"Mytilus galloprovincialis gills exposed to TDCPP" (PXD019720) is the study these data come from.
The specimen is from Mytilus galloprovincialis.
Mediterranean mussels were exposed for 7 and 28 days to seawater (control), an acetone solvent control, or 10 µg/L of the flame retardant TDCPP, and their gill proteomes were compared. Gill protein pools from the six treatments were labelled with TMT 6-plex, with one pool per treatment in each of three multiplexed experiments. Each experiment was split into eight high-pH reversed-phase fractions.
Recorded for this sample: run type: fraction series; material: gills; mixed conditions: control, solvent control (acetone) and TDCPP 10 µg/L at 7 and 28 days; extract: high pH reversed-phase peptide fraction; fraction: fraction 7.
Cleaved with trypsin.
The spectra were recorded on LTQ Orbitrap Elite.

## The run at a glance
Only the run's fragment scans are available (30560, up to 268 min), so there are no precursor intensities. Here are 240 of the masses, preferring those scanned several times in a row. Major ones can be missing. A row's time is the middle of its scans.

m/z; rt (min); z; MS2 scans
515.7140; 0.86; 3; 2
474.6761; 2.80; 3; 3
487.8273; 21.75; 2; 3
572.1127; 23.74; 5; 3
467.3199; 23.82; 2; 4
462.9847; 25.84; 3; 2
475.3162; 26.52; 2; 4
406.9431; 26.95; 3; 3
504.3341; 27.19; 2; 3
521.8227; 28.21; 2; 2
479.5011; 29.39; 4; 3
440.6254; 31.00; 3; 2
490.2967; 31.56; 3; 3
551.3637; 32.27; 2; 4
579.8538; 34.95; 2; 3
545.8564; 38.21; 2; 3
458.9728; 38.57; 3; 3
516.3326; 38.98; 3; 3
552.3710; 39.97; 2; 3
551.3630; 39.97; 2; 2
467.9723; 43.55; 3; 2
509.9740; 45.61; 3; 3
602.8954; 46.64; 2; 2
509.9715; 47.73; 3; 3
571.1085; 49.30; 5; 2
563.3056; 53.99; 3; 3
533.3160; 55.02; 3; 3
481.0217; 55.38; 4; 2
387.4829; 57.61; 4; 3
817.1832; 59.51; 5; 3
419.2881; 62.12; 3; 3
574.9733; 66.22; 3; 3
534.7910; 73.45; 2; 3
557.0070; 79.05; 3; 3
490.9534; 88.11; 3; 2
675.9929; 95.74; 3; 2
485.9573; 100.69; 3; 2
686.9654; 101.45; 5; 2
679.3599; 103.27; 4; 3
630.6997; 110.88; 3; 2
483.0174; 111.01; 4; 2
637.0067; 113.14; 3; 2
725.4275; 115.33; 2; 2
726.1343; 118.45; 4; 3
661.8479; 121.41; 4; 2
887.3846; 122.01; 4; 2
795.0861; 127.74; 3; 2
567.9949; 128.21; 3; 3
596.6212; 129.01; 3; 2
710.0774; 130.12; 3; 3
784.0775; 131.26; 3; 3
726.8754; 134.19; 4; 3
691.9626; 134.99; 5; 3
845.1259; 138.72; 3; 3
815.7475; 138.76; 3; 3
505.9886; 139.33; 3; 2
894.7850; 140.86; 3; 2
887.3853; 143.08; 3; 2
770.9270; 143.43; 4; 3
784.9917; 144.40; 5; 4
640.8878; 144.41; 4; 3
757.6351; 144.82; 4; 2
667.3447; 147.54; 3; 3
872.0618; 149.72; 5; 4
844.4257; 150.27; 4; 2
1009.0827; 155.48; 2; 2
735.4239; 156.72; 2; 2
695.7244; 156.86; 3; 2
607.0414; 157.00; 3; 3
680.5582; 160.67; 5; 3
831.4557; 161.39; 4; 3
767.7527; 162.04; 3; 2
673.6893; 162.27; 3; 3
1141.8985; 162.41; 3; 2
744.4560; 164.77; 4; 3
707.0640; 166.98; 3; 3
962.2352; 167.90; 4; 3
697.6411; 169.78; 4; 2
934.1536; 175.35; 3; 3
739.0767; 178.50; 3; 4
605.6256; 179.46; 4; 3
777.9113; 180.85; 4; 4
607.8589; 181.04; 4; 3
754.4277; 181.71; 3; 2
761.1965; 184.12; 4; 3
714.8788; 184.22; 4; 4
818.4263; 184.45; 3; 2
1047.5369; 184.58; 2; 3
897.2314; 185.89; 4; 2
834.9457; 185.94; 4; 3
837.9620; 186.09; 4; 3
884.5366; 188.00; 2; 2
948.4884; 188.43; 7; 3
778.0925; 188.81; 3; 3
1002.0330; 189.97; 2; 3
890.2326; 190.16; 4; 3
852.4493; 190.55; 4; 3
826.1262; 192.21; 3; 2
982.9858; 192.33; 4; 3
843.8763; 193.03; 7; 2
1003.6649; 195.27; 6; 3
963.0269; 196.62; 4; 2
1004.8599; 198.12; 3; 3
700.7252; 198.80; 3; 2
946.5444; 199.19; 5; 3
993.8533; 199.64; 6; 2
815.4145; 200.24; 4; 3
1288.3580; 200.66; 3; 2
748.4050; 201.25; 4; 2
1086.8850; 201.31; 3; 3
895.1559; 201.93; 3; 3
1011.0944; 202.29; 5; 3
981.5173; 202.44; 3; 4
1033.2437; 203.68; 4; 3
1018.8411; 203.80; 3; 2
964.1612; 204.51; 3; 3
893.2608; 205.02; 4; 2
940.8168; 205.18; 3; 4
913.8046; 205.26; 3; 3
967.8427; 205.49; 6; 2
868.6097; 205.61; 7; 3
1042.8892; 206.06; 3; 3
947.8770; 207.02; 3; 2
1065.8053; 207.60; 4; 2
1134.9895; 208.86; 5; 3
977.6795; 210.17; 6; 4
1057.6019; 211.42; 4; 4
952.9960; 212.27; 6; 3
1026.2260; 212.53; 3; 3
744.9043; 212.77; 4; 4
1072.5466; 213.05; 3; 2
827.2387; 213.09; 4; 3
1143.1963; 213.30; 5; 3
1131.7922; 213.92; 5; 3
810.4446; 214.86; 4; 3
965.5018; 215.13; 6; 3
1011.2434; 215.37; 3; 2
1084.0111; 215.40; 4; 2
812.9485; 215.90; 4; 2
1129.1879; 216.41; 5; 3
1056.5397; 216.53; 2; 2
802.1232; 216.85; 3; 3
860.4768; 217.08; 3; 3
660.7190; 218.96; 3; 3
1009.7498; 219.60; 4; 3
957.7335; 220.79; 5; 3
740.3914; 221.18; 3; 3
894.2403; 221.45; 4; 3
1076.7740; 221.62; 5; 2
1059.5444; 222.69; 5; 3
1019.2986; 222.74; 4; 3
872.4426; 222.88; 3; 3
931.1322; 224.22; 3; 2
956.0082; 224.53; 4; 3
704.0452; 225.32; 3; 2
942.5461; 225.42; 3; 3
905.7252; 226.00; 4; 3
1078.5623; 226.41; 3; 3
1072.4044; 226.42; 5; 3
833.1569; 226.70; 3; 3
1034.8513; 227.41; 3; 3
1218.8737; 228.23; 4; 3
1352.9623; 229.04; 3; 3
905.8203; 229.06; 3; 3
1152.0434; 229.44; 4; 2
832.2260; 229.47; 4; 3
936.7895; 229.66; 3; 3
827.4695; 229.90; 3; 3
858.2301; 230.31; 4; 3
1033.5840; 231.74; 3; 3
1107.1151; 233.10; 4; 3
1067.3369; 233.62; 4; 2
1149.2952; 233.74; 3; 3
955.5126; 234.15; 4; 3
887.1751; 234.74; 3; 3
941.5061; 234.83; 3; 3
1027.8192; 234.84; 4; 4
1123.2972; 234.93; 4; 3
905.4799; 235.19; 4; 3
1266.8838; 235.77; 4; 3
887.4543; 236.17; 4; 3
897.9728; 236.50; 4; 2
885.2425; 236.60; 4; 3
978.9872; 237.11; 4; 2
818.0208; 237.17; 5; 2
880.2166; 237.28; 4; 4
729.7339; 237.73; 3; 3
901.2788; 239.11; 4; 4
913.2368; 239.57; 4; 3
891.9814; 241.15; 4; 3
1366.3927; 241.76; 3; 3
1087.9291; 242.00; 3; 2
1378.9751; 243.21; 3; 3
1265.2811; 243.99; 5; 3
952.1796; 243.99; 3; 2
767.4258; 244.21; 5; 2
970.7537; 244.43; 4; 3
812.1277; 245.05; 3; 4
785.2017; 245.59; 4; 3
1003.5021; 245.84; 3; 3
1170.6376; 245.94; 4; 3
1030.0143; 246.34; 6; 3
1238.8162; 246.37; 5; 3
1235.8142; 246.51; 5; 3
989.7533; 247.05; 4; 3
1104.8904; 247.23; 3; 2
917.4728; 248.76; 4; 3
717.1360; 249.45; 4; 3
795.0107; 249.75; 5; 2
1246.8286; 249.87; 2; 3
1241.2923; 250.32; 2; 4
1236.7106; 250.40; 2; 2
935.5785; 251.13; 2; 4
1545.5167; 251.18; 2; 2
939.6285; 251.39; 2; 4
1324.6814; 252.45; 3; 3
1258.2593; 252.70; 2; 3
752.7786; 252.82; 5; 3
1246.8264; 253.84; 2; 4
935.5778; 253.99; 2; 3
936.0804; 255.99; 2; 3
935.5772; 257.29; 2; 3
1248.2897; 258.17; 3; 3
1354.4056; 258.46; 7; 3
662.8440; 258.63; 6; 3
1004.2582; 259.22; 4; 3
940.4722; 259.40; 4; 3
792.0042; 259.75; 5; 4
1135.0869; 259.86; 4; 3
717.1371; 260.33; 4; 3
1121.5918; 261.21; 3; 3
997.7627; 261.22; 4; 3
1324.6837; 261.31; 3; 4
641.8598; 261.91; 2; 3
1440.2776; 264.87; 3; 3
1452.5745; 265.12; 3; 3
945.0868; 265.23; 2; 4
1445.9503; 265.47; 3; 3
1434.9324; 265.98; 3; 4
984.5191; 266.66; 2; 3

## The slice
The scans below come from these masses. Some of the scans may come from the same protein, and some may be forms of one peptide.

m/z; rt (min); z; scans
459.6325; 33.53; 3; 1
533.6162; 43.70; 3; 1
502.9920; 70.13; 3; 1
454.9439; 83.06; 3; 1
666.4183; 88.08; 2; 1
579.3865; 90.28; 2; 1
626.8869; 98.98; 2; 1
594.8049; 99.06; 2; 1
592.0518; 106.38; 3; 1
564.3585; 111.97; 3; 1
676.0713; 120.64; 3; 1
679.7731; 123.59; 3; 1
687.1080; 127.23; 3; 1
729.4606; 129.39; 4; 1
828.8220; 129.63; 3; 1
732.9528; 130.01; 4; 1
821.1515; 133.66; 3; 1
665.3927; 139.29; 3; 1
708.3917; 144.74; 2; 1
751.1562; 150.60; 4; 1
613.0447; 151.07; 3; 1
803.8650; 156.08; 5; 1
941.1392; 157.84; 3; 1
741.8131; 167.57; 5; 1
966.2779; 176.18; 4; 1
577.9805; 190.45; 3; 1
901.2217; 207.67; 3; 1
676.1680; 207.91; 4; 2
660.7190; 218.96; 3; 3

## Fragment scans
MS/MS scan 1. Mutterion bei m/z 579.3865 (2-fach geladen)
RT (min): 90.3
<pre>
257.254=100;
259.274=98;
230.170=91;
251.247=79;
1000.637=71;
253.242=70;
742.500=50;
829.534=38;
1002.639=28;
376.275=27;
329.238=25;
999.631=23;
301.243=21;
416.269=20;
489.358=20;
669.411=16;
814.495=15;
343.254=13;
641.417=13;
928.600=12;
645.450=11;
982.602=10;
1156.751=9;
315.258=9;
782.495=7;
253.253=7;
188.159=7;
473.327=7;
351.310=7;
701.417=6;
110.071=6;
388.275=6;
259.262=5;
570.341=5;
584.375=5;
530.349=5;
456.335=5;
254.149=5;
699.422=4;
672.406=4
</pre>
Fragment matches: y1 (376.28), y2 (489.36), y4 (645.45), y5 (742.50), y6 (829.53), b1 (329.24), b2 (416.27), b4 (570.34), b5 (669.41), b6 (782.50), a1 (301.24), a2 (388.28), a5 (641.42), PGV internal (254.15), intact tag (230.17)
Putative peptide: [TMT6plex]-VSPGVIK[TMT6plex]
Match confidence: 0.99
Could also be: none close
Protein: Nidogen (Entactin) (MGAL_10B003086, A0A8B6HLK7)

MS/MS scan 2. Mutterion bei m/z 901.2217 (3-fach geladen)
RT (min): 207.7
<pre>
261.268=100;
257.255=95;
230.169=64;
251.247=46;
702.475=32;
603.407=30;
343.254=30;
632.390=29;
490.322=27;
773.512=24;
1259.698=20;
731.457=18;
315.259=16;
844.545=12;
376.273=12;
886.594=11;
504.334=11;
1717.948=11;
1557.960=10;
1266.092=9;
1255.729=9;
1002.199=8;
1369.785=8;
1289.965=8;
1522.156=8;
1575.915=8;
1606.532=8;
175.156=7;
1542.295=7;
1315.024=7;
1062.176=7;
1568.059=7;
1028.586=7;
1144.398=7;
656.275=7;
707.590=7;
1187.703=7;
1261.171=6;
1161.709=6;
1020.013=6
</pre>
Fragment matches: y1 (376.27), y2 (504.33), y3 (632.39), y4 (731.46), y5 (844.55), y9 (1557.96), b1 (343.25), b2 (490.32), b3 (603.41), b4 (702.48), b5 (773.51), b6 (886.59), b9 (1259.70), a1 (315.26), intact tag (230.17)
Putative peptide: [TMT6plex]-LFLVALEEDK[TMT6plex]LQIVQQK[TMT6plex]
Match confidence: 0.99
Could also be: none close
Protein: Uncharacterized protein (MGAL_10B079044, A0A8B6BE33)

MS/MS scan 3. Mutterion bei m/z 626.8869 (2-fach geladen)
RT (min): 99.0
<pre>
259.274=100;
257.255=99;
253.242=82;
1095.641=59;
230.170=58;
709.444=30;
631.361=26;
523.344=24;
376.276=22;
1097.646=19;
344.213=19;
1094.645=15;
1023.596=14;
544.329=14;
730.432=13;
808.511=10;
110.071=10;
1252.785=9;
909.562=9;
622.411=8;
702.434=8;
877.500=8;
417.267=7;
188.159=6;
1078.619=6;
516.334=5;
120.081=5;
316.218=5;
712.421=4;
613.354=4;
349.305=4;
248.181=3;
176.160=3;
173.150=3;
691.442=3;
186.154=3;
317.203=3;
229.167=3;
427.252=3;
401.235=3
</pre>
Fragment matches: y1 (376.28), y2 (523.34), y3 (622.41), y4 (709.44), y5 (808.51), y6 (909.56), b1 (344.21), b3 (544.33), b4 (631.36), b5 (730.43), b6 (877.50), b2-H2O (427.25), b4-H2O (613.35), b5-H2O (712.42), a1 (316.22), a2 (417.27), a3 (516.33), a5 (702.43), F immonium (120.08), intact tag (230.17)
Putative peptide: [TMT6plex]-NTVSVFK[TMT6plex]
Match confidence: 0.99
Could also be: none close
Protein: Heat shock 70kDa protein 4 (MGAL_10B001456, A0A8B6HQH7)

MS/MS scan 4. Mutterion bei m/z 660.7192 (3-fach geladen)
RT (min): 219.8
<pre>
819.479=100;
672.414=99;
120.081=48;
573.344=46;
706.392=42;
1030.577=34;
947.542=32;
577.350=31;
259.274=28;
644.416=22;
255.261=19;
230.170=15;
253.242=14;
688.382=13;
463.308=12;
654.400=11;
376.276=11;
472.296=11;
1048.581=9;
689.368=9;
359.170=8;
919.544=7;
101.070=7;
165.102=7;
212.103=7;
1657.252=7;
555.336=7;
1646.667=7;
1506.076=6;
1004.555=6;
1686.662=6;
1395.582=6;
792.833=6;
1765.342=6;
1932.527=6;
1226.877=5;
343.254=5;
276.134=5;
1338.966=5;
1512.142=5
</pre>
Fragment matches: y1 (376.28), y2 (463.31), y3 (577.35), y4 (706.39), b1 (343.25), b2 (472.30), b3 (573.34), b4 (672.41), b5 (819.48), b6 (947.54), b7 (1048.58), y4-H2O (688.38), y4-NH3 (689.37), b3-H2O (555.34), b4-H2O (654.40), b7-H2O (1030.58), a4 (644.42), a6 (919.54), FQ internal (276.13), Q immonium (101.07), F immonium (120.08), intact tag (230.17)
Putative peptide: [TMT6plex]-IETVFQTLLENSK[TMT6plex]
Match confidence: 0.99
Could also be: none close
Protein: Heat shock 70kDa protein 4 (MGAL_10B001456, A0A8B6HQH7)

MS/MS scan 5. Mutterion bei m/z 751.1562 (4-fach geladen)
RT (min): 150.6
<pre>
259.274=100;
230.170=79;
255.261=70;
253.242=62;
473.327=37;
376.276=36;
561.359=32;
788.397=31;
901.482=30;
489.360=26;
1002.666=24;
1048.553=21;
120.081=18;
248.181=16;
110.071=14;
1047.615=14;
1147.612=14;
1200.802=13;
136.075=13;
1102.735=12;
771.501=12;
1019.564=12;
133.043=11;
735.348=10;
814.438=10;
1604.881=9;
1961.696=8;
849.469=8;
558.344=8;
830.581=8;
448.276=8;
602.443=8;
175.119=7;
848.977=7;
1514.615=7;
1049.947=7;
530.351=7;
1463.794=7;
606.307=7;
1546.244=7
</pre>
Fragment matches: y1 (175.12), y8 (814.44), y15²⁺ (848.98), b2 (448.28), b3 (561.36), b5 (771.50), F immonium (120.08), C(cam) immonium (133.04), intact tag (230.17)
Putative peptide: [TMT6plex]-AFIPLC[Carbamidomethyl]ENMPSGNAVK[TMT6plex]PGDVVTAR
Match confidence: 0.85
Could also be: none close
Protein: Cytosol aminopeptidase (MGAL_10B092340A, A0A8B6DRY9)

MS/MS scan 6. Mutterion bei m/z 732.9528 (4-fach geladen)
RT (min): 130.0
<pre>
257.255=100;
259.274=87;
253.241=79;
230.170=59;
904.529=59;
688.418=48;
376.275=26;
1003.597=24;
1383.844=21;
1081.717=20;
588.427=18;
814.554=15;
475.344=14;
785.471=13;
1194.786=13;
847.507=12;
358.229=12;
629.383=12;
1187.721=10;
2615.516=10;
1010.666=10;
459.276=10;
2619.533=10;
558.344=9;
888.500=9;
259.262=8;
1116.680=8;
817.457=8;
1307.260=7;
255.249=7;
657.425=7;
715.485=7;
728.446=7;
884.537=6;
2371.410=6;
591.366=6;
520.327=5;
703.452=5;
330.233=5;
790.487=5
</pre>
Fragment matches: y1 (376.28), y3 (520.33), y4 (591.37), y5 (688.42), y6 (817.46), y7 (888.50), b1 (358.23), b2 (459.28), b3 (558.34), b4 (629.38), b5 (728.45), b6 (785.47), b7 (884.54), a1 (330.23), intact tag (230.17)
Putative peptide: [TMT6plex]-QTVAVGVIK[TMT6plex]EVTK[TMT6plex]AEPASGK[TMT6plex]
Match confidence: 0.99
Could also be: none close
Protein: Elongation factor 1-alpha (EF1-alpha, Q6BD10)

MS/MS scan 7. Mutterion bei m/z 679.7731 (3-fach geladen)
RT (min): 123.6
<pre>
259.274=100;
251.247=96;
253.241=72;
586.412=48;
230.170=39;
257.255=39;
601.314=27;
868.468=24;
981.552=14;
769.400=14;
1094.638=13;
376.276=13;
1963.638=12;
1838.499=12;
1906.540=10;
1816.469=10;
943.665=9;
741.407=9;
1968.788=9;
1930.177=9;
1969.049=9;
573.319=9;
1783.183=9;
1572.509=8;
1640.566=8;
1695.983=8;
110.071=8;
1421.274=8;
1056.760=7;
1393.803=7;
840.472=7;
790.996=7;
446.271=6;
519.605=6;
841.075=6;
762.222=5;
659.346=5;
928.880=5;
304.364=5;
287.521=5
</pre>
Fragment matches: y1 (376.28), y3 (586.41), y4 (943.67), y5 (1056.76), b4 (601.31), b6 (769.40), b7 (868.47), b8 (981.55), b9 (1094.64), a4 (573.32), a6 (741.41), a7 (840.47), intact tag (230.17)
Putative peptide: [TMT6plex]-GEGQPAVLLK[TMT6plex]PLK[TMT6plex]
Match confidence: 0.99
Could also be: none close
Protein: Hint domain-containing protein (MGAL_10B072458, A0A8B6HLF2)

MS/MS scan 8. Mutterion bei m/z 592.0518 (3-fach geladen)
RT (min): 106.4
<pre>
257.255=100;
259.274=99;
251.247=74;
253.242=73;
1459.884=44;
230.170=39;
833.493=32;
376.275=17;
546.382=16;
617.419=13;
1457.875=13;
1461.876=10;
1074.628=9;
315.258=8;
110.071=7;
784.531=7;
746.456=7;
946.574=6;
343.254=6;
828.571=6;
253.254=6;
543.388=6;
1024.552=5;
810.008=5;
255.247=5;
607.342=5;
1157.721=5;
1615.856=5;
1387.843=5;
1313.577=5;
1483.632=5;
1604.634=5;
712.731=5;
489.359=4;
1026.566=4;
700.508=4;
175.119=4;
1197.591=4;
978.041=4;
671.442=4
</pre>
Fragment matches: y1 (376.28), y2 (489.36), y3 (546.38), y4 (617.42), y5 (746.46), y6 (833.49), y7 (946.57), y8 (1074.63), b1 (343.25), b2 (700.51), b3 (828.57), b6 (1157.72), a1 (315.26), intact tag (230.17)
Putative peptide: [TMT6plex]-LK[TMT6plex]QISEAGLK[TMT6plex]
Match confidence: 0.99
Could also be: none close
Protein: Heat shock 70kDa protein 4 (MGAL_10B001456, A0A8B6HQH7)

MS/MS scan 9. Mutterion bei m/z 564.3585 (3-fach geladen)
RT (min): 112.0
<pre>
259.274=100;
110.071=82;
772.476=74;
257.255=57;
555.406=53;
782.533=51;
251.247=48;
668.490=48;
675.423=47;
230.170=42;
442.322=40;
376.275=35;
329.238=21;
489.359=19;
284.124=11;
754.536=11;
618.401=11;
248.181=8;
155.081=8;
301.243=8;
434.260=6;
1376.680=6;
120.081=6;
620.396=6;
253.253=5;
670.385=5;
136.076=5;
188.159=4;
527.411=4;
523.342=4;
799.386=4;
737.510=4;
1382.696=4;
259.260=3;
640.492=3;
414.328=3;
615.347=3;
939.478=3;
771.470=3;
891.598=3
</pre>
Fragment matches: y1 (376.28), y2 (489.36), y3 (618.40), y4 (675.42), y5 (772.48), b1 (329.24), b2 (442.32), b3 (555.41), b4 (668.49), b5 (782.53), a1 (301.24), a2 (414.33), a3 (527.41), a4 (640.49), a5 (754.54), PG internal (155.08), PGE internal (284.12), H immonium (110.07), intact tag (230.17)
Putative peptide: [TMT6plex]-VIILNHPGEIK[TMT6plex]
Match confidence: 0.99
Could also be: none close
Protein: Elongation factor 1-alpha (EF1-alpha, Q6BD10)

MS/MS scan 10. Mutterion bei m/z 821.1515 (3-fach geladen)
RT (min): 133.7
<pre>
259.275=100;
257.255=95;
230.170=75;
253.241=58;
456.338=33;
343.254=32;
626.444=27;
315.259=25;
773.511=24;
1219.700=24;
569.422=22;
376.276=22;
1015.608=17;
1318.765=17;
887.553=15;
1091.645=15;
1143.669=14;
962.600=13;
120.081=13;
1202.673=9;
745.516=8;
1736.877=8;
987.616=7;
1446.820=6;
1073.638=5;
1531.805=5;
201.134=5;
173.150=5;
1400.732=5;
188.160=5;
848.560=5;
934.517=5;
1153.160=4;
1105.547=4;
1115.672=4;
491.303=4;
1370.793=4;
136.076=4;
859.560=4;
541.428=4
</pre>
Fragment matches: y1 (376.28), y2 (491.30), y3 (848.56), y4 (962.60), y5 (1091.65), y6 (1219.70), y7 (1318.77), y8 (1446.82), b1 (343.25), b2 (456.34), b3 (569.42), b4 (626.44), b5 (773.51), b6 (887.55), b7 (1015.61), b8 (1143.67), b10 (1370.79), y5-H2O (1073.64), y6-NH3 (1202.67), a1 (315.26), a3 (541.43), a5 (745.52), a6 (859.56), a7 (987.62), a8 (1115.67), F immonium (120.08), intact tag (230.17)
Putative peptide: [TMT6plex]-ILLGFNQQVQENK[TMT6plex]DK[TMT6plex]
Match confidence: 0.99
Could also be: none close
Protein: Laminin, gamma 1 (MGAL_10B079776, A0A8B6GPC6)

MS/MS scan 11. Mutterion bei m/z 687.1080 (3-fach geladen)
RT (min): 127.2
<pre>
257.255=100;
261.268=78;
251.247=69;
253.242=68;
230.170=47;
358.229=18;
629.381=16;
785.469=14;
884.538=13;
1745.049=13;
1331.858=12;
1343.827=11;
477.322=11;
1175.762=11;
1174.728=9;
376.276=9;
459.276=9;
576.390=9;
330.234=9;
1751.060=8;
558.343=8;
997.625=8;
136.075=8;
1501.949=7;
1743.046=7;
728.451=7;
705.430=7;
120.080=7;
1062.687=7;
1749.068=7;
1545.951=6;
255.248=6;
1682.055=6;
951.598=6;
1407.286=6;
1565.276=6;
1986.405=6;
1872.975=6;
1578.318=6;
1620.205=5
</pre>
Compared with scan 6, the neutral mass is about 869.48 Da lighter. Recurring here: that scan's b1, b2, b3, b4, b5, b6, b7 and y1.
Fragment matches: y1 (376.28), y2 (477.32), y3 (576.39), y4 (705.43), y5 (1062.69), y6 (1175.76), y8 (1331.86), y10 (1501.95), b1 (358.23), b2 (459.28), b3 (558.34), b4 (629.38), b5 (728.45), b6 (785.47), b7 (884.54), b8 (997.63), a1 (330.23), intact tag (230.17)
Putative peptide: [TMT6plex]-QTVAVGVIK[TMT6plex]EVTK[TMT6plex]
Match confidence: 0.99
Could also be: none close
Protein: Elongation factor 1-alpha (EF1-alpha, Q6BD10)

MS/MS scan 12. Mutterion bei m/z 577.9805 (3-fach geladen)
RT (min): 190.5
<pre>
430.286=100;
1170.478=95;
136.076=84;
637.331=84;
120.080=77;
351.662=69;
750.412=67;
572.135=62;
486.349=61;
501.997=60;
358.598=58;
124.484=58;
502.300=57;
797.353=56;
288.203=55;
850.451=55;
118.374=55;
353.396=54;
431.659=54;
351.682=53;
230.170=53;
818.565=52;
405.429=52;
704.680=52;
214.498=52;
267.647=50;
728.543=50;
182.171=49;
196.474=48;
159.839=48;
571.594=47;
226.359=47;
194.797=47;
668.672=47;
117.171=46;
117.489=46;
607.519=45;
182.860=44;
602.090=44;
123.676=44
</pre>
Fragment matches: y2 (288.20), y5 (637.33), y6 (750.41), b2 (430.29), F immonium (120.08), Y immonium (136.08), intact tag (230.17)
Putative peptide: [TMT6plex]-LSYNQFLSFDLR
Match confidence: 0.90
Could also be: none close
Protein: Laminin, gamma 1 (MGAL_10B079776, A0A8B6GPC6)

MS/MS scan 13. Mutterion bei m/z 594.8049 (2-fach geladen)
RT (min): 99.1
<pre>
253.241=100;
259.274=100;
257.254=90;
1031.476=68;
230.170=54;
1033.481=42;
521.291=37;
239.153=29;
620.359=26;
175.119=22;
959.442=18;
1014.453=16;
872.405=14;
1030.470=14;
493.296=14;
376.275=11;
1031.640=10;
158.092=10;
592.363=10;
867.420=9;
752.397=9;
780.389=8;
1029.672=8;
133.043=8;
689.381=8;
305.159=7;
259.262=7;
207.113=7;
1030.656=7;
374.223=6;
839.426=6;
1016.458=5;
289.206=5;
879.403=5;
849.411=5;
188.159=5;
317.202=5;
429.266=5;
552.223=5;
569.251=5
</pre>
Fragment matches: y1 (175.12), y4 (569.25), y7 (872.41), b1 (317.20), b2 (374.22), b3 (521.29), b4 (620.36), b5 (780.39), b6 (867.42), y1-NH3 (158.09), y2-NH3 (305.16), y4-NH3 (552.22), b6-H2O (849.41), a1 (289.21), a3 (493.30), a4 (592.36), a5 (752.40), a6 (839.43), C(cam) immonium (133.04), intact tag (230.17)
Putative peptide: [TMT6plex]-SGFVC[Carbamidomethyl]SFR
Match confidence: 0.99
Could also be: none close
Protein: Apolipoprotein (AM593_05069, A0A3L5TUH3)

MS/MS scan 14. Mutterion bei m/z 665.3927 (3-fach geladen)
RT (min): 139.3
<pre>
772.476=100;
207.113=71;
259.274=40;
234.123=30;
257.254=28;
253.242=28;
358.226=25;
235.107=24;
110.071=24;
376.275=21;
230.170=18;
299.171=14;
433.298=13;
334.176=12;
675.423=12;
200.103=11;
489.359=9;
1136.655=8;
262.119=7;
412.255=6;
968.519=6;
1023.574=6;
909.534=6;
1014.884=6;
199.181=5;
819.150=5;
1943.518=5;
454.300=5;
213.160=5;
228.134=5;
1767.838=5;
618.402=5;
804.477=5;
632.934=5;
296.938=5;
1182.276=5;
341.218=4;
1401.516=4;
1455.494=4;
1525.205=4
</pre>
Relative to scan 9, the neutral mass is about 303.10 Da heavier. Recurring here: that scan's y1, y2, y3, y4 and y5.
Fragment matches: y1 (376.28), y2 (489.36), y3 (618.40), y4 (675.42), y5 (772.48), y6 (909.53), y7 (1023.57), y8 (1136.66), b2 (235.11), b3 (334.18), a2 (207.11), AQ internal (200.10), VI internal (213.16), QV internal (228.13), VAQ internal (299.17), QVI internal (341.22), AQVI internal (412.26), QVII internal (454.30), H immonium (110.07), intact tag (230.17)
Putative peptide: SFVAQVIILNHPGEIK[TMT6plex]
Match confidence: 0.99
Could also be: none close
Protein: Elongation factor 1-alpha (EF1-alpha, Q6BD10)

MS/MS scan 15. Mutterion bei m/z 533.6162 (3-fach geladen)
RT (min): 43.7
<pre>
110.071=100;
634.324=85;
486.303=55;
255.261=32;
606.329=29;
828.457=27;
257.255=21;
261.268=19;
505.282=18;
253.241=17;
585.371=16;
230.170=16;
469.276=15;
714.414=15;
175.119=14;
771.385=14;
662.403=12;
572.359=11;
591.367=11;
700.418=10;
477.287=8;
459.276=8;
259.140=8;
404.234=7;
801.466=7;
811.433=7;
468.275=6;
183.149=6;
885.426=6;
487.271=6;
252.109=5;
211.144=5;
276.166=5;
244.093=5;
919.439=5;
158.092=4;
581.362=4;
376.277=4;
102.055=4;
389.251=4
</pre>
Fragment matches: y1 (175.12), y2 (276.17), y3 (389.25), y4 (486.30), y5 (585.37), y6 (714.41), y7 (828.46), b2 (404.23), b3 (505.28), b4 (634.32), b5 (771.39), b6 (885.43), y1-NH3 (158.09), y2-NH3 (259.14), y4-NH3 (469.28), y7-NH3 (811.43), b3-H2O (487.27), a3 (477.29), a4 (606.33), PL-CO internal (183.15), PL internal (211.14), NE internal (244.09), HN internal (252.11), E immonium (102.06), H immonium (110.07), intact tag (230.17)
Putative peptide: [TMT6plex]-SSTEHNEVPLTR
Match confidence: 0.99
Could also be: none close
Protein: Hint domain-containing protein (MGAL_10B072458, A0A8B6HLF2)
Further peaks fit a co-eluting peptide: [TMT6plex]-GTALQTHAGSAK[TMT6plex] (3+, m/z 533.98): y1 (376.28), b3 (459.28), b4 (572.36), y4 (591.37), y5 (662.40), b5 (700.42), b6 (801.47)

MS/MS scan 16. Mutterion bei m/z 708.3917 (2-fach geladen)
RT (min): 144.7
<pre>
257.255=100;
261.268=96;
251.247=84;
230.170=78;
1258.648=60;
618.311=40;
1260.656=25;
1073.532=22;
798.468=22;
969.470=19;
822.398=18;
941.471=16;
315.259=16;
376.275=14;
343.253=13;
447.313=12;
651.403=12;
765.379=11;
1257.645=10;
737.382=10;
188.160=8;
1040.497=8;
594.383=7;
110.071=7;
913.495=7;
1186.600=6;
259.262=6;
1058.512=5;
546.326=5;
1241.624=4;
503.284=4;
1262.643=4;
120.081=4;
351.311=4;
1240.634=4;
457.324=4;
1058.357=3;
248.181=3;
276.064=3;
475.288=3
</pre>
Fragment matches: y1 (376.28), y2 (447.31), y3 (594.38), y4 (651.40), y5 (798.47), y6 (913.50), y7 (1073.53), b1 (343.25), b2 (503.28), b3 (618.31), b4 (765.38), b5 (822.40), b6 (969.47), b7 (1040.50), a1 (315.26), a2 (475.29), a4 (737.38), a6 (941.47), F immonium (120.08), intact tag (230.17)
Putative peptide: [TMT6plex]-IC[Carbamidomethyl]DFGFAK[TMT6plex]
Match confidence: 0.99
Could also be: none close
Protein: Ribosomal protein S6 kinase (MGAL_10B027742, A0A8B6C8G8)

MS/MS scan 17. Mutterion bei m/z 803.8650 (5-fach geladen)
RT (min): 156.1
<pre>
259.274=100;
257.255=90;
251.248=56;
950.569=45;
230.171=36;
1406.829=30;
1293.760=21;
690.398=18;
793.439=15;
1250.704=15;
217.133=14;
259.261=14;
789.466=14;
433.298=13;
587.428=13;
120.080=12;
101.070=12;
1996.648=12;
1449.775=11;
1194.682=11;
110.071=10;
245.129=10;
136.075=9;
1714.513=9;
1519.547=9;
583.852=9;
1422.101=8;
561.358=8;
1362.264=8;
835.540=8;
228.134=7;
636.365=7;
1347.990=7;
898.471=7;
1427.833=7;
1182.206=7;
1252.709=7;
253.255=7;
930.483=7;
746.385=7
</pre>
Fragment matches: y2 (433.30), y3 (561.36), y4 (690.40), y5 (789.47), y8 (1406.83), b1 (587.43), b3 (835.54), b4 (950.57), b6 (1194.68), b7 (1293.76), Q immonium (101.07), F immonium (120.08), Y immonium (136.08), intact tag (230.17)
Putative peptide: [TMT6plex]-K[TMT6plex]FTDPFVQQELTDFPK[TMT6plex]PYK[TMT6plex]VEQGK[TMT6plex]
Match confidence: 0.90
Could also be: none close
Protein: Heat shock 70kDa protein 4 (MGAL_10B001456, A0A8B6HQH7)

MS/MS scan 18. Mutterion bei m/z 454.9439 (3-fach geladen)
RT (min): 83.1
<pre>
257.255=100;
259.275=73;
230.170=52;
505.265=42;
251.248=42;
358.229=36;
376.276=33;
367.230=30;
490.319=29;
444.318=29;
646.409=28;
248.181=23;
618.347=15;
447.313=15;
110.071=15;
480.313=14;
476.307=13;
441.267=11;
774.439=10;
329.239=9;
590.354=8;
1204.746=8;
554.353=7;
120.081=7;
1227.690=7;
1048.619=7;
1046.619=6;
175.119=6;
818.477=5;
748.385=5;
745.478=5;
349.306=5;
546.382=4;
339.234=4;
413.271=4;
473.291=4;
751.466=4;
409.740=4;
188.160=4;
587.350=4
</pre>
Fragment matches: y1 (376.28), y2 (490.32), y4 (646.41), y5 (745.48), b1 (358.23), b2 (505.27), b3 (618.35), b5 (774.44), y2-NH3 (473.29), b2-CH4SO (441.27), b3-CH4SO (554.35), a3 (590.35), intact tag (230.17)
Putative peptide: [TMT6plex]-QM[Oxidation]IVGVNK[TMT6plex]
Match confidence: 0.99
Could also be: none close
Protein: Elongation factor 1-alpha (EF1-alpha, Q6BD10)

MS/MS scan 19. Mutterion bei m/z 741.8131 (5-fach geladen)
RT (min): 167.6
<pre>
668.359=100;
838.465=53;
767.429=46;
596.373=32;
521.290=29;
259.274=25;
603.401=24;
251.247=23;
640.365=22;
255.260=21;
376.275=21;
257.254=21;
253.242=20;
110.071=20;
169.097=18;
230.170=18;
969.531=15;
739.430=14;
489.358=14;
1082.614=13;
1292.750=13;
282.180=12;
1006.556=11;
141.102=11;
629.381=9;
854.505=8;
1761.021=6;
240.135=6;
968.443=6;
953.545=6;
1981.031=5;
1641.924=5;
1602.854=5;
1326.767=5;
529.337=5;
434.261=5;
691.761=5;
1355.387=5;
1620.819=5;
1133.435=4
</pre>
Fragment matches: y1 (376.28), y2 (489.36), y3 (603.40), y5 (854.51), y6 (969.53), y7 (1082.61), y9 (1292.75), b2 (434.26), b3 (521.29), b4 (668.36), b5 (767.43), b6 (838.47), b8 (1006.56), a4 (640.37), a5 (739.43), AP-CO internal (141.10), AP internal (169.10), APA internal (240.14), PAL internal (282.18), H immonium (110.07), intact tag (230.17)
Putative peptide: [TMT6plex]-GFSFVAPALLDDNHEVK[TMT6plex]NPLLDNHNLK[TMT6plex]
Match confidence: 0.99
Could also be: none close
Protein: Ribosomal protein S6 kinase (MGAL_10B027742, A0A8B6C8G8)

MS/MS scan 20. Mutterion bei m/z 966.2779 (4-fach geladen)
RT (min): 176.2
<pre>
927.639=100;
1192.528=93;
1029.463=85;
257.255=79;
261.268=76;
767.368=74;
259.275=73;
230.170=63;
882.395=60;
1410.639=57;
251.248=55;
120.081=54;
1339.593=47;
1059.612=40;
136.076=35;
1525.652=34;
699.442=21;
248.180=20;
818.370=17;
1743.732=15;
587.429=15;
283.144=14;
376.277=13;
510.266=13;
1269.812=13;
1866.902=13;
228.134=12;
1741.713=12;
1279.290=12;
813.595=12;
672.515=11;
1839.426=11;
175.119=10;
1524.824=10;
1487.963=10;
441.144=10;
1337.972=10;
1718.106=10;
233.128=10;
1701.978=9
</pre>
Fragment matches: y1 (175.12), y4 (510.27), y6 (767.37), y7 (882.40), y8 (1029.46), y9 (1192.53), y10 (1339.59), y11 (1410.64), y12 (1525.65), b1 (587.43), b3 (813.60), b4 (927.64), a2 (672.52), LN internal (228.13), PPFK[TMT6plex] internal (699.44), F immonium (120.08), Y immonium (136.08), intact tag (230.17)
Putative peptide: [TMT6plex]-K[TMT6plex]ILNPPFK[TMT6plex]PAVVQTDDAFYFDQEFTSR as its M+1 isotope
Match confidence: 0.99
Could also be: none close
Protein: Ribosomal protein S6 kinase (MGAL_10B027742, A0A8B6C8G8)

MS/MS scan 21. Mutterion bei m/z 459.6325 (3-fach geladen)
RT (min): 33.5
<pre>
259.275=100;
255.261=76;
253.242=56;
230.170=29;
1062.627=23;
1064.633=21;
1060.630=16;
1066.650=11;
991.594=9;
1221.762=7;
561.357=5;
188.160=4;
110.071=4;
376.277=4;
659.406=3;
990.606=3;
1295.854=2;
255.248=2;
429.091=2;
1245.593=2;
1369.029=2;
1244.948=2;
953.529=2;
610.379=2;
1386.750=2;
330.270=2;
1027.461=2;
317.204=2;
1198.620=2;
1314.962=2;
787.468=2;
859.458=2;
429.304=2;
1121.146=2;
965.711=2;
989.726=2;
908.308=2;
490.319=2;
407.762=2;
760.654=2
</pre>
Fragment matches: y1 (376.28), y3 (490.32), y4 (561.36), b1 (317.20), intact tag (230.17)
Putative peptide: [TMT6plex]-SAAK[TMT6plex]AGGK[TMT6plex]
Match confidence: 0.80
Could also be: none close
Protein: Elongation factor 1-alpha (EF1-alpha, Q6BD10), if the peptide is right

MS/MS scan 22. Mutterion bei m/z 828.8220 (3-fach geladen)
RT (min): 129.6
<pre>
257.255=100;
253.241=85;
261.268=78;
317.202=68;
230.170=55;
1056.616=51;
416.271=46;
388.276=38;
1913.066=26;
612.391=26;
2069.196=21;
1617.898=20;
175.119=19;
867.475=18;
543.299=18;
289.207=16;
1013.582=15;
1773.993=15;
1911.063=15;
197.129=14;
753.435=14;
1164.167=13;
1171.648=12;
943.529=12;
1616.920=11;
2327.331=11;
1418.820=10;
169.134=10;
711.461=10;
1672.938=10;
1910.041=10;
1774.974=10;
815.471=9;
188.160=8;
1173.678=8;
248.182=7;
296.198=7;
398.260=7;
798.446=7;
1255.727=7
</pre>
Fragment matches: y1 (175.12), y7 (815.47), y8 (943.53), y9 (1056.62), y10 (1171.65), y13 (1672.94), y14 (1773.99), y17 (2069.20), b1 (317.20), b2 (416.27), b4 (612.39), b5 (711.46), y7-NH3 (798.45), b2-H2O (398.26), a1 (289.21), a2 (388.28), VPV internal (296.20), intact tag (230.17)
Putative peptide: [TMT6plex]-SVPVVTGSK[TMT6plex]DLQNVNVTLR
Match confidence: 0.99
Could also be: none close
Protein: Prohibitin (MGAL_10B041228, A0A8B6G5S6)

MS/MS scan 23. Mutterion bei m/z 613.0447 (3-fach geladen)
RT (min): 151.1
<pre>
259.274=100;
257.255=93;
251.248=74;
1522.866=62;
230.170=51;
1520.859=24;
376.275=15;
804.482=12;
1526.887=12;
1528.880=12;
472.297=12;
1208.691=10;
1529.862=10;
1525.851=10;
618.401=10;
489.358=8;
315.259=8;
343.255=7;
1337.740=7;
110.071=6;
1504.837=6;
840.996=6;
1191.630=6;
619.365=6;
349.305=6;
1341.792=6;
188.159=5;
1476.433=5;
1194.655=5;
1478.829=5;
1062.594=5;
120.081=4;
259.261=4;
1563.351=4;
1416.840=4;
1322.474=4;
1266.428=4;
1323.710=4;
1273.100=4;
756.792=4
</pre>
Fragment matches: y1 (376.28), y2 (489.36), y3 (618.40), y4 (804.48), b1 (343.26), b2 (472.30), b3 (619.37), a1 (315.26), F immonium (120.08), intact tag (230.17)
Putative peptide: [TMT6plex]-LEFGK[TMT6plex]WEIK[TMT6plex]
Match confidence: 0.90
Could also be: none close
Protein: Glycoside hydrolase family 13 N-terminal domain-containing protein (MGAL_10B043786, A0A8B6GUK5)

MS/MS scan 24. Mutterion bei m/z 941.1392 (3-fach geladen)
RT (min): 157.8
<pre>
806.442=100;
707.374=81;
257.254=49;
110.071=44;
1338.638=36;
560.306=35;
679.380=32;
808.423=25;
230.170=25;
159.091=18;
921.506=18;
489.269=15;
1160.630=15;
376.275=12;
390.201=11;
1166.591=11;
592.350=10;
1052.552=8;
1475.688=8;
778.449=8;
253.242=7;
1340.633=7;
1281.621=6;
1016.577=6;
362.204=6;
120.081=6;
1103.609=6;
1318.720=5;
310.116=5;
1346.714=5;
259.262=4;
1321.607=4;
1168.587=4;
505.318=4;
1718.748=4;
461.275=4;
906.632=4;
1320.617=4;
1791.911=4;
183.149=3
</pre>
Fragment matches: y1 (376.28), y2 (505.32), y3 (592.35), y4 (679.38), y5 (808.42), y6 (921.51), y7 (1052.55), y8 (1166.59), y9 (1281.62), y10 (1338.64), y11 (1475.69), b1 (390.20), b2 (489.27), b3 (560.31), b4 (707.37), b5 (806.44), b7 (1016.58), b8 (1103.61), b9 (1160.63), b10 (1346.71), y10-H2O (1320.62), y10-NH3 (1321.61), a1 (362.20), a2 (461.28), a5 (778.45), a10 (1318.72), HGD internal (310.12), H immonium (110.07), F immonium (120.08), W immonium (159.09), intact tag (230.17)
Putative peptide: [TMT6plex]-C[Carbamidomethyl]VAFVPISGWHGDNMIESSEK[TMT6plex]
Match confidence: 0.99
Could also be: none close
Protein: Elongation factor 1-alpha (EF1-alpha, Q6BD10)

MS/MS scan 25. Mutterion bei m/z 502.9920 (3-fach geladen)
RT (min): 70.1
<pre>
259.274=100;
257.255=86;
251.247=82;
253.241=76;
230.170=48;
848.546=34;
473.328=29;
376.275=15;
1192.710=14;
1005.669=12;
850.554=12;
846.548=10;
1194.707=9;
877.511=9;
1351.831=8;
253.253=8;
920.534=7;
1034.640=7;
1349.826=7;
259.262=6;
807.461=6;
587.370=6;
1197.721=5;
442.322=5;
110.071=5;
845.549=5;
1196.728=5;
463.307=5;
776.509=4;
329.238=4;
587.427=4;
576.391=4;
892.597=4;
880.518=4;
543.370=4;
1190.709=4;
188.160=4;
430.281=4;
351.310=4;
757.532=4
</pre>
Fragment matches: y1 (376.28), y2 (473.33), y3 (587.37), y5 (807.46), y6 (920.53), b1 (587.43), b3 (757.53), b5 (1034.64), intact tag (230.17)
Putative peptide: [TMT6plex]-K[TMT6plex]IGYNPK[TMT6plex]
Match confidence: 0.90
Could also be: none close
Protein: Elongation factor 1-alpha (EF1-alpha, Q6BD10)

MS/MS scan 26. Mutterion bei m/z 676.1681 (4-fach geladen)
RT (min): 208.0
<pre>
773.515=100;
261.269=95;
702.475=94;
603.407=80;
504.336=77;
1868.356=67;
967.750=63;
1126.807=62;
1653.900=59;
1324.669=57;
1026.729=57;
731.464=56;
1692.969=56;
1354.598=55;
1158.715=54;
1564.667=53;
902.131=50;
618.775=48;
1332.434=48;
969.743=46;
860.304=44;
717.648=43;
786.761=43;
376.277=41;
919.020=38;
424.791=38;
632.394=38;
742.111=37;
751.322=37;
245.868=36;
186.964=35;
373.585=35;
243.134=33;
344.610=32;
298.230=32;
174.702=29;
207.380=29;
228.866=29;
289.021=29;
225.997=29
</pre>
Same neutral mass as scan 2, at another charge and at about the same time. Recurring here: that scan's b3, b4, b5, y1, y2, y3 and y4.
Fragment matches: y1 (376.28), y2 (504.34), y3 (632.39), y4 (731.46), b3 (603.41), b4 (702.48), b5 (773.52)
Putative peptide: [TMT6plex]-LFLVALEEDK[TMT6plex]LQIVQQK[TMT6plex]
Match confidence: 0.90
Could also be: none close
Protein: Uncharacterized protein (MGAL_10B079044, A0A8B6BE33)

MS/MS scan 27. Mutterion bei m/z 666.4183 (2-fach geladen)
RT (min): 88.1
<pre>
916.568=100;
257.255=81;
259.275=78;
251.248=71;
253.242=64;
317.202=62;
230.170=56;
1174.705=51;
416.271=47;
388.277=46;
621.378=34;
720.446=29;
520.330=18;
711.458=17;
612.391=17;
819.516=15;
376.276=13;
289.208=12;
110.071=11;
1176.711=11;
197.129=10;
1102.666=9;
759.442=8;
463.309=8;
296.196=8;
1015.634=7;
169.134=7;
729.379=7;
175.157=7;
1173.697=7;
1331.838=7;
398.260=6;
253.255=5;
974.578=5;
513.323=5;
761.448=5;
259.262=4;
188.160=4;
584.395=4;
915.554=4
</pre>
Compared with scan 22, the neutral mass is about 1152.62 Da lighter. Recurring here: that scan's b1, b2, b4 and b5. Shifted by that mass: scan 22's y14 to 621.38 (y4 here), y17 to 916.57 (y7 here).
Fragment matches: y1 (376.28), y2 (463.31), y3 (520.33), y4 (621.38), y5 (720.45), y6 (819.52), y7 (916.57), y8 (1015.63), b1 (317.20), b2 (416.27), b3 (513.32), b4 (612.39), b5 (711.46), b2-H2O (398.26), a1 (289.21), a2 (388.28), a4 (584.40), precursor (1331.84), VP-CO internal (169.13), VP internal (197.13), VPV internal (296.20), intact tag (230.17)
Putative peptide: [TMT6plex]-SVPVVTGSK[TMT6plex]
Match confidence: 0.99
Could also be: none close
Protein: Prohibitin (MGAL_10B041228, A0A8B6G5S6)

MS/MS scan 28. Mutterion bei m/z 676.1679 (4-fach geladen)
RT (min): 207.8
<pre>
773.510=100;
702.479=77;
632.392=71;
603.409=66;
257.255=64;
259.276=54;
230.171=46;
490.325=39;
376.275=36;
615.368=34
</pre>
The same neutral mass as scan 2, at another charge and at about the same time. Shared peaks include that scan's b2, b3, b4, b5, y1 and y3.
Fragment matches: y1 (376.28), y3 (632.39), b2 (490.33), b3 (603.41), b4 (702.48), b5 (773.51), y3-NH3 (615.37), intact tag (230.17)
Putative peptide: [TMT6plex]-LFLVALEEDK[TMT6plex]LQIVQQK[TMT6plex]
Match confidence: 0.90
Could also be: none close
Protein: Uncharacterized protein (MGAL_10B079044, A0A8B6BE33)

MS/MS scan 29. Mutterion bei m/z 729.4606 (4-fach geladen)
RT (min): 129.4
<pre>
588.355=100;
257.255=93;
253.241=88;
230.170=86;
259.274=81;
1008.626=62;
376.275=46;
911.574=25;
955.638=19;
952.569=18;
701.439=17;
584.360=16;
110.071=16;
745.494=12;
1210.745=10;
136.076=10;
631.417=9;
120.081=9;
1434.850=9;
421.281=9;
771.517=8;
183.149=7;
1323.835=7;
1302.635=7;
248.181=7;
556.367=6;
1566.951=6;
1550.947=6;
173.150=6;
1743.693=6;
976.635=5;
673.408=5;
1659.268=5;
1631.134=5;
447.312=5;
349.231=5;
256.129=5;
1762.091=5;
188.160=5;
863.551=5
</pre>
Fragment matches: y1 (376.28), y3 (588.36), y4 (701.44), y6 (911.57), y7 (1008.63), b3 (745.49), b5 (955.64), b8 (1210.75), b9 (1323.84), PGT internal (256.13), PPII internal (421.28), PEK[TMT6plex] internal (584.36), intact tag (230.17)
Putative peptide: [TMT6plex]-TGK[TMT6plex]PIPGTIPEK[TMT6plex]PPIIPDK[TMT6plex]
Match confidence: 0.99
Could also be: none close
Protein: 3-hydroxyanthranilate 3,4-dioxygenase (MGAL_10B064668, A0A8B6H4A0)

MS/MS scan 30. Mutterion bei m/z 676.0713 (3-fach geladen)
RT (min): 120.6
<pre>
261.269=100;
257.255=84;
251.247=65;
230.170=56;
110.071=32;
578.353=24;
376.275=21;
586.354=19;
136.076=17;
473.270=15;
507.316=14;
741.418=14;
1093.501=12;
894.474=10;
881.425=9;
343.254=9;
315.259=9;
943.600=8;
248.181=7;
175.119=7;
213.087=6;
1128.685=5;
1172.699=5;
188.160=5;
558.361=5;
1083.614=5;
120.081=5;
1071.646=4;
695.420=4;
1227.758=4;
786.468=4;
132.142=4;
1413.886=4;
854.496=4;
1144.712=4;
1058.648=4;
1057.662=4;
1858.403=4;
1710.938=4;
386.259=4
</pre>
Fragment matches: y1 (376.28), y2 (507.32), y3 (578.35), y4 (741.42), y5 (854.50), y8 (1083.61), b1 (343.25), b5 (943.60), b7 (1071.65), b8 (1172.70), a1 (315.26), a8 (1144.71), Y immonium (136.08), intact tag (230.17)
Putative peptide: [TMT6plex]-IK[TMT6plex]GADAGTLYAMK[TMT6plex]
Match confidence: 0.99
Could also be: none close
Protein: Ribosomal protein S6 kinase (MGAL_10B027742, A0A8B6C8G8)

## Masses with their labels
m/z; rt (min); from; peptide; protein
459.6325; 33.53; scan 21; [TMT6plex]-SAAK[TMT6plex]AGGK[TMT6plex] (uncertain); EF1-alpha, if the peptide is right
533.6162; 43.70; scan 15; [TMT6plex]-SSTEHNEVPLTR; Hint domain-containing protein (A0A8B6HLF2)
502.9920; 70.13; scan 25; [TMT6plex]-K[TMT6plex]IGYNPK[TMT6plex]; EF1-alpha
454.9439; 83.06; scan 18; [TMT6plex]-QM[Oxidation]IVGVNK[TMT6plex]; EF1-alpha
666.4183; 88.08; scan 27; [TMT6plex]-SVPVVTGSK[TMT6plex]; Prohibitin (A0A8B6G5S6)
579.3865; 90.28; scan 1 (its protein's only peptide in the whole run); [TMT6plex]-VSPGVIK[TMT6plex]; Nidogen (Entactin) (A0A8B6HLK7) (rests on one peptide)
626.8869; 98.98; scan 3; [TMT6plex]-NTVSVFK[TMT6plex]; Heat shock 70kDa protein 4 (A0A8B6HQH7)
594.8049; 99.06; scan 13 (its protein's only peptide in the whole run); [TMT6plex]-SGFVC[Carbamidomethyl]SFR; Apolipoprotein (A0A3L5TUH3) (rests on one peptide)
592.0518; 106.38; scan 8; [TMT6plex]-LK[TMT6plex]QISEAGLK[TMT6plex]; Heat shock 70kDa protein 4 (A0A8B6HQH7)
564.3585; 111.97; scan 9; [TMT6plex]-VIILNHPGEIK[TMT6plex]; EF1-alpha
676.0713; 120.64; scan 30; [TMT6plex]-IK[TMT6plex]GADAGTLYAMK[TMT6plex]; Ribosomal protein S6 kinase (A0A8B6C8G8)
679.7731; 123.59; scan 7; [TMT6plex]-GEGQPAVLLK[TMT6plex]PLK[TMT6plex]; Hint domain-containing protein (A0A8B6HLF2)
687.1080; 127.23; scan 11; [TMT6plex]-QTVAVGVIK[TMT6plex]EVTK[TMT6plex]; EF1-alpha
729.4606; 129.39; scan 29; [TMT6plex]-TGK[TMT6plex]PIPGTIPEK[TMT6plex]PPIIPDK[TMT6plex]; 3-hydroxyanthranilate 3,4-dioxygenase (A0A8B6H4A0)
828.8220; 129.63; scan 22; [TMT6plex]-SVPVVTGSK[TMT6plex]DLQNVNVTLR; Prohibitin (A0A8B6G5S6)
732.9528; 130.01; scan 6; [TMT6plex]-QTVAVGVIK[TMT6plex]EVTK[TMT6plex]AEPASGK[TMT6plex]; EF1-alpha
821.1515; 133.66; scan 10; [TMT6plex]-ILLGFNQQVQENK[TMT6plex]DK[TMT6plex]; Laminin, gamma 1 (A0A8B6GPC6)
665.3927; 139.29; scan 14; SFVAQVIILNHPGEIK[TMT6plex]; EF1-alpha
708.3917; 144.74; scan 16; [TMT6plex]-IC[Carbamidomethyl]DFGFAK[TMT6plex]; Ribosomal protein S6 kinase (A0A8B6C8G8)
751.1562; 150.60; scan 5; [TMT6plex]-AFIPLC[Carbamidomethyl]ENMPSGNAVK[TMT6plex]PGDVVTAR; Cytosol aminopeptidase (A0A8B6DRY9)
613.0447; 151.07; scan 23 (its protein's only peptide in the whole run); [TMT6plex]-LEFGK[TMT6plex]WEIK[TMT6plex]; Glycoside hydrolase family 13 N-terminal domain-containing protein (A0A8B6GUK5) (rests on one peptide)
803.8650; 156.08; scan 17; [TMT6plex]-K[TMT6plex]FTDPFVQQELTDFPK[TMT6plex]PYK[TMT6plex]VEQGK[TMT6plex]; Heat shock 70kDa protein 4 (A0A8B6HQH7)
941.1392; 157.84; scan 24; [TMT6plex]-C[Carbamidomethyl]VAFVPISGWHGDNMIESSEK[TMT6plex]; EF1-alpha
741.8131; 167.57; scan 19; [TMT6plex]-GFSFVAPALLDDNHEVK[TMT6plex]NPLLDNHNLK[TMT6plex]; Ribosomal protein S6 kinase (A0A8B6C8G8)
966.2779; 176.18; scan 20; [TMT6plex]-K[TMT6plex]ILNPPFK[TMT6plex]PAVVQTDDAFYFDQEFTSR as its M+1 isotope; Ribosomal protein S6 kinase (A0A8B6C8G8)
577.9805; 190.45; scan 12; [TMT6plex]-LSYNQFLSFDLR; Laminin, gamma 1 (A0A8B6GPC6)
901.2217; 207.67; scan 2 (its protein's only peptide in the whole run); [TMT6plex]-LFLVALEEDK[TMT6plex]LQIVQQK[TMT6plex]; Uncharacterized protein (A0A8B6BE33) (rests on one peptide)
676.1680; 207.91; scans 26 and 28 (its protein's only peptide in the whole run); [TMT6plex]-LFLVALEEDK[TMT6plex]LQIVQQK[TMT6plex]; Uncharacterized protein (A0A8B6BE33) (rests on one peptide)
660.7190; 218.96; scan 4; [TMT6plex]-IETVFQTLLENSK[TMT6plex]; Heat shock 70kDa protein 4 (A0A8B6HQH7)

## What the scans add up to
- Scans 3, 4, 8 and 17: 4 peptides of Heat shock 70kDa protein 4 (MGAL_10B001456, A0A8B6HQH7). These scans cover residues 61-67, 73-96, 126-135 and 318-330 of its 652 residues.
- Scans 6, 9, 11, 14, 18, 24 and 25: 7 peptides of Elongation factor 1-alpha (EF1-alpha, Q6BD10). These scans cover residues 147-154, 180-207, 339-354 and 431-450 of its 462 residues. Scan 21 may belong here too.
- Scans 7 and 15: 2 peptides of Hint domain-containing protein (MGAL_10B072458, A0A8B6HLF2). These scans cover residues 67-79 and 286-297 of its 802 residues.
- Scans 10 and 12: 2 peptides of Laminin, gamma 1 (MGAL_10B079776, A0A8B6GPC6). These scans cover residues 593-604 and 1400-1414 of its 1643 residues.
- Scans 16, 19, 20 and 30: 4 peptides of Ribosomal protein S6 kinase (MGAL_10B027742, A0A8B6C8G8). These scans cover residues 79-91, 329-355, 375-401 and 552-559 of its 732 residues.
- Scans 22 and 27: 2 peptides of Prohibitin (MGAL_10B041228, A0A8B6G5S6). These scans cover residues 73-91 of its 270 residues.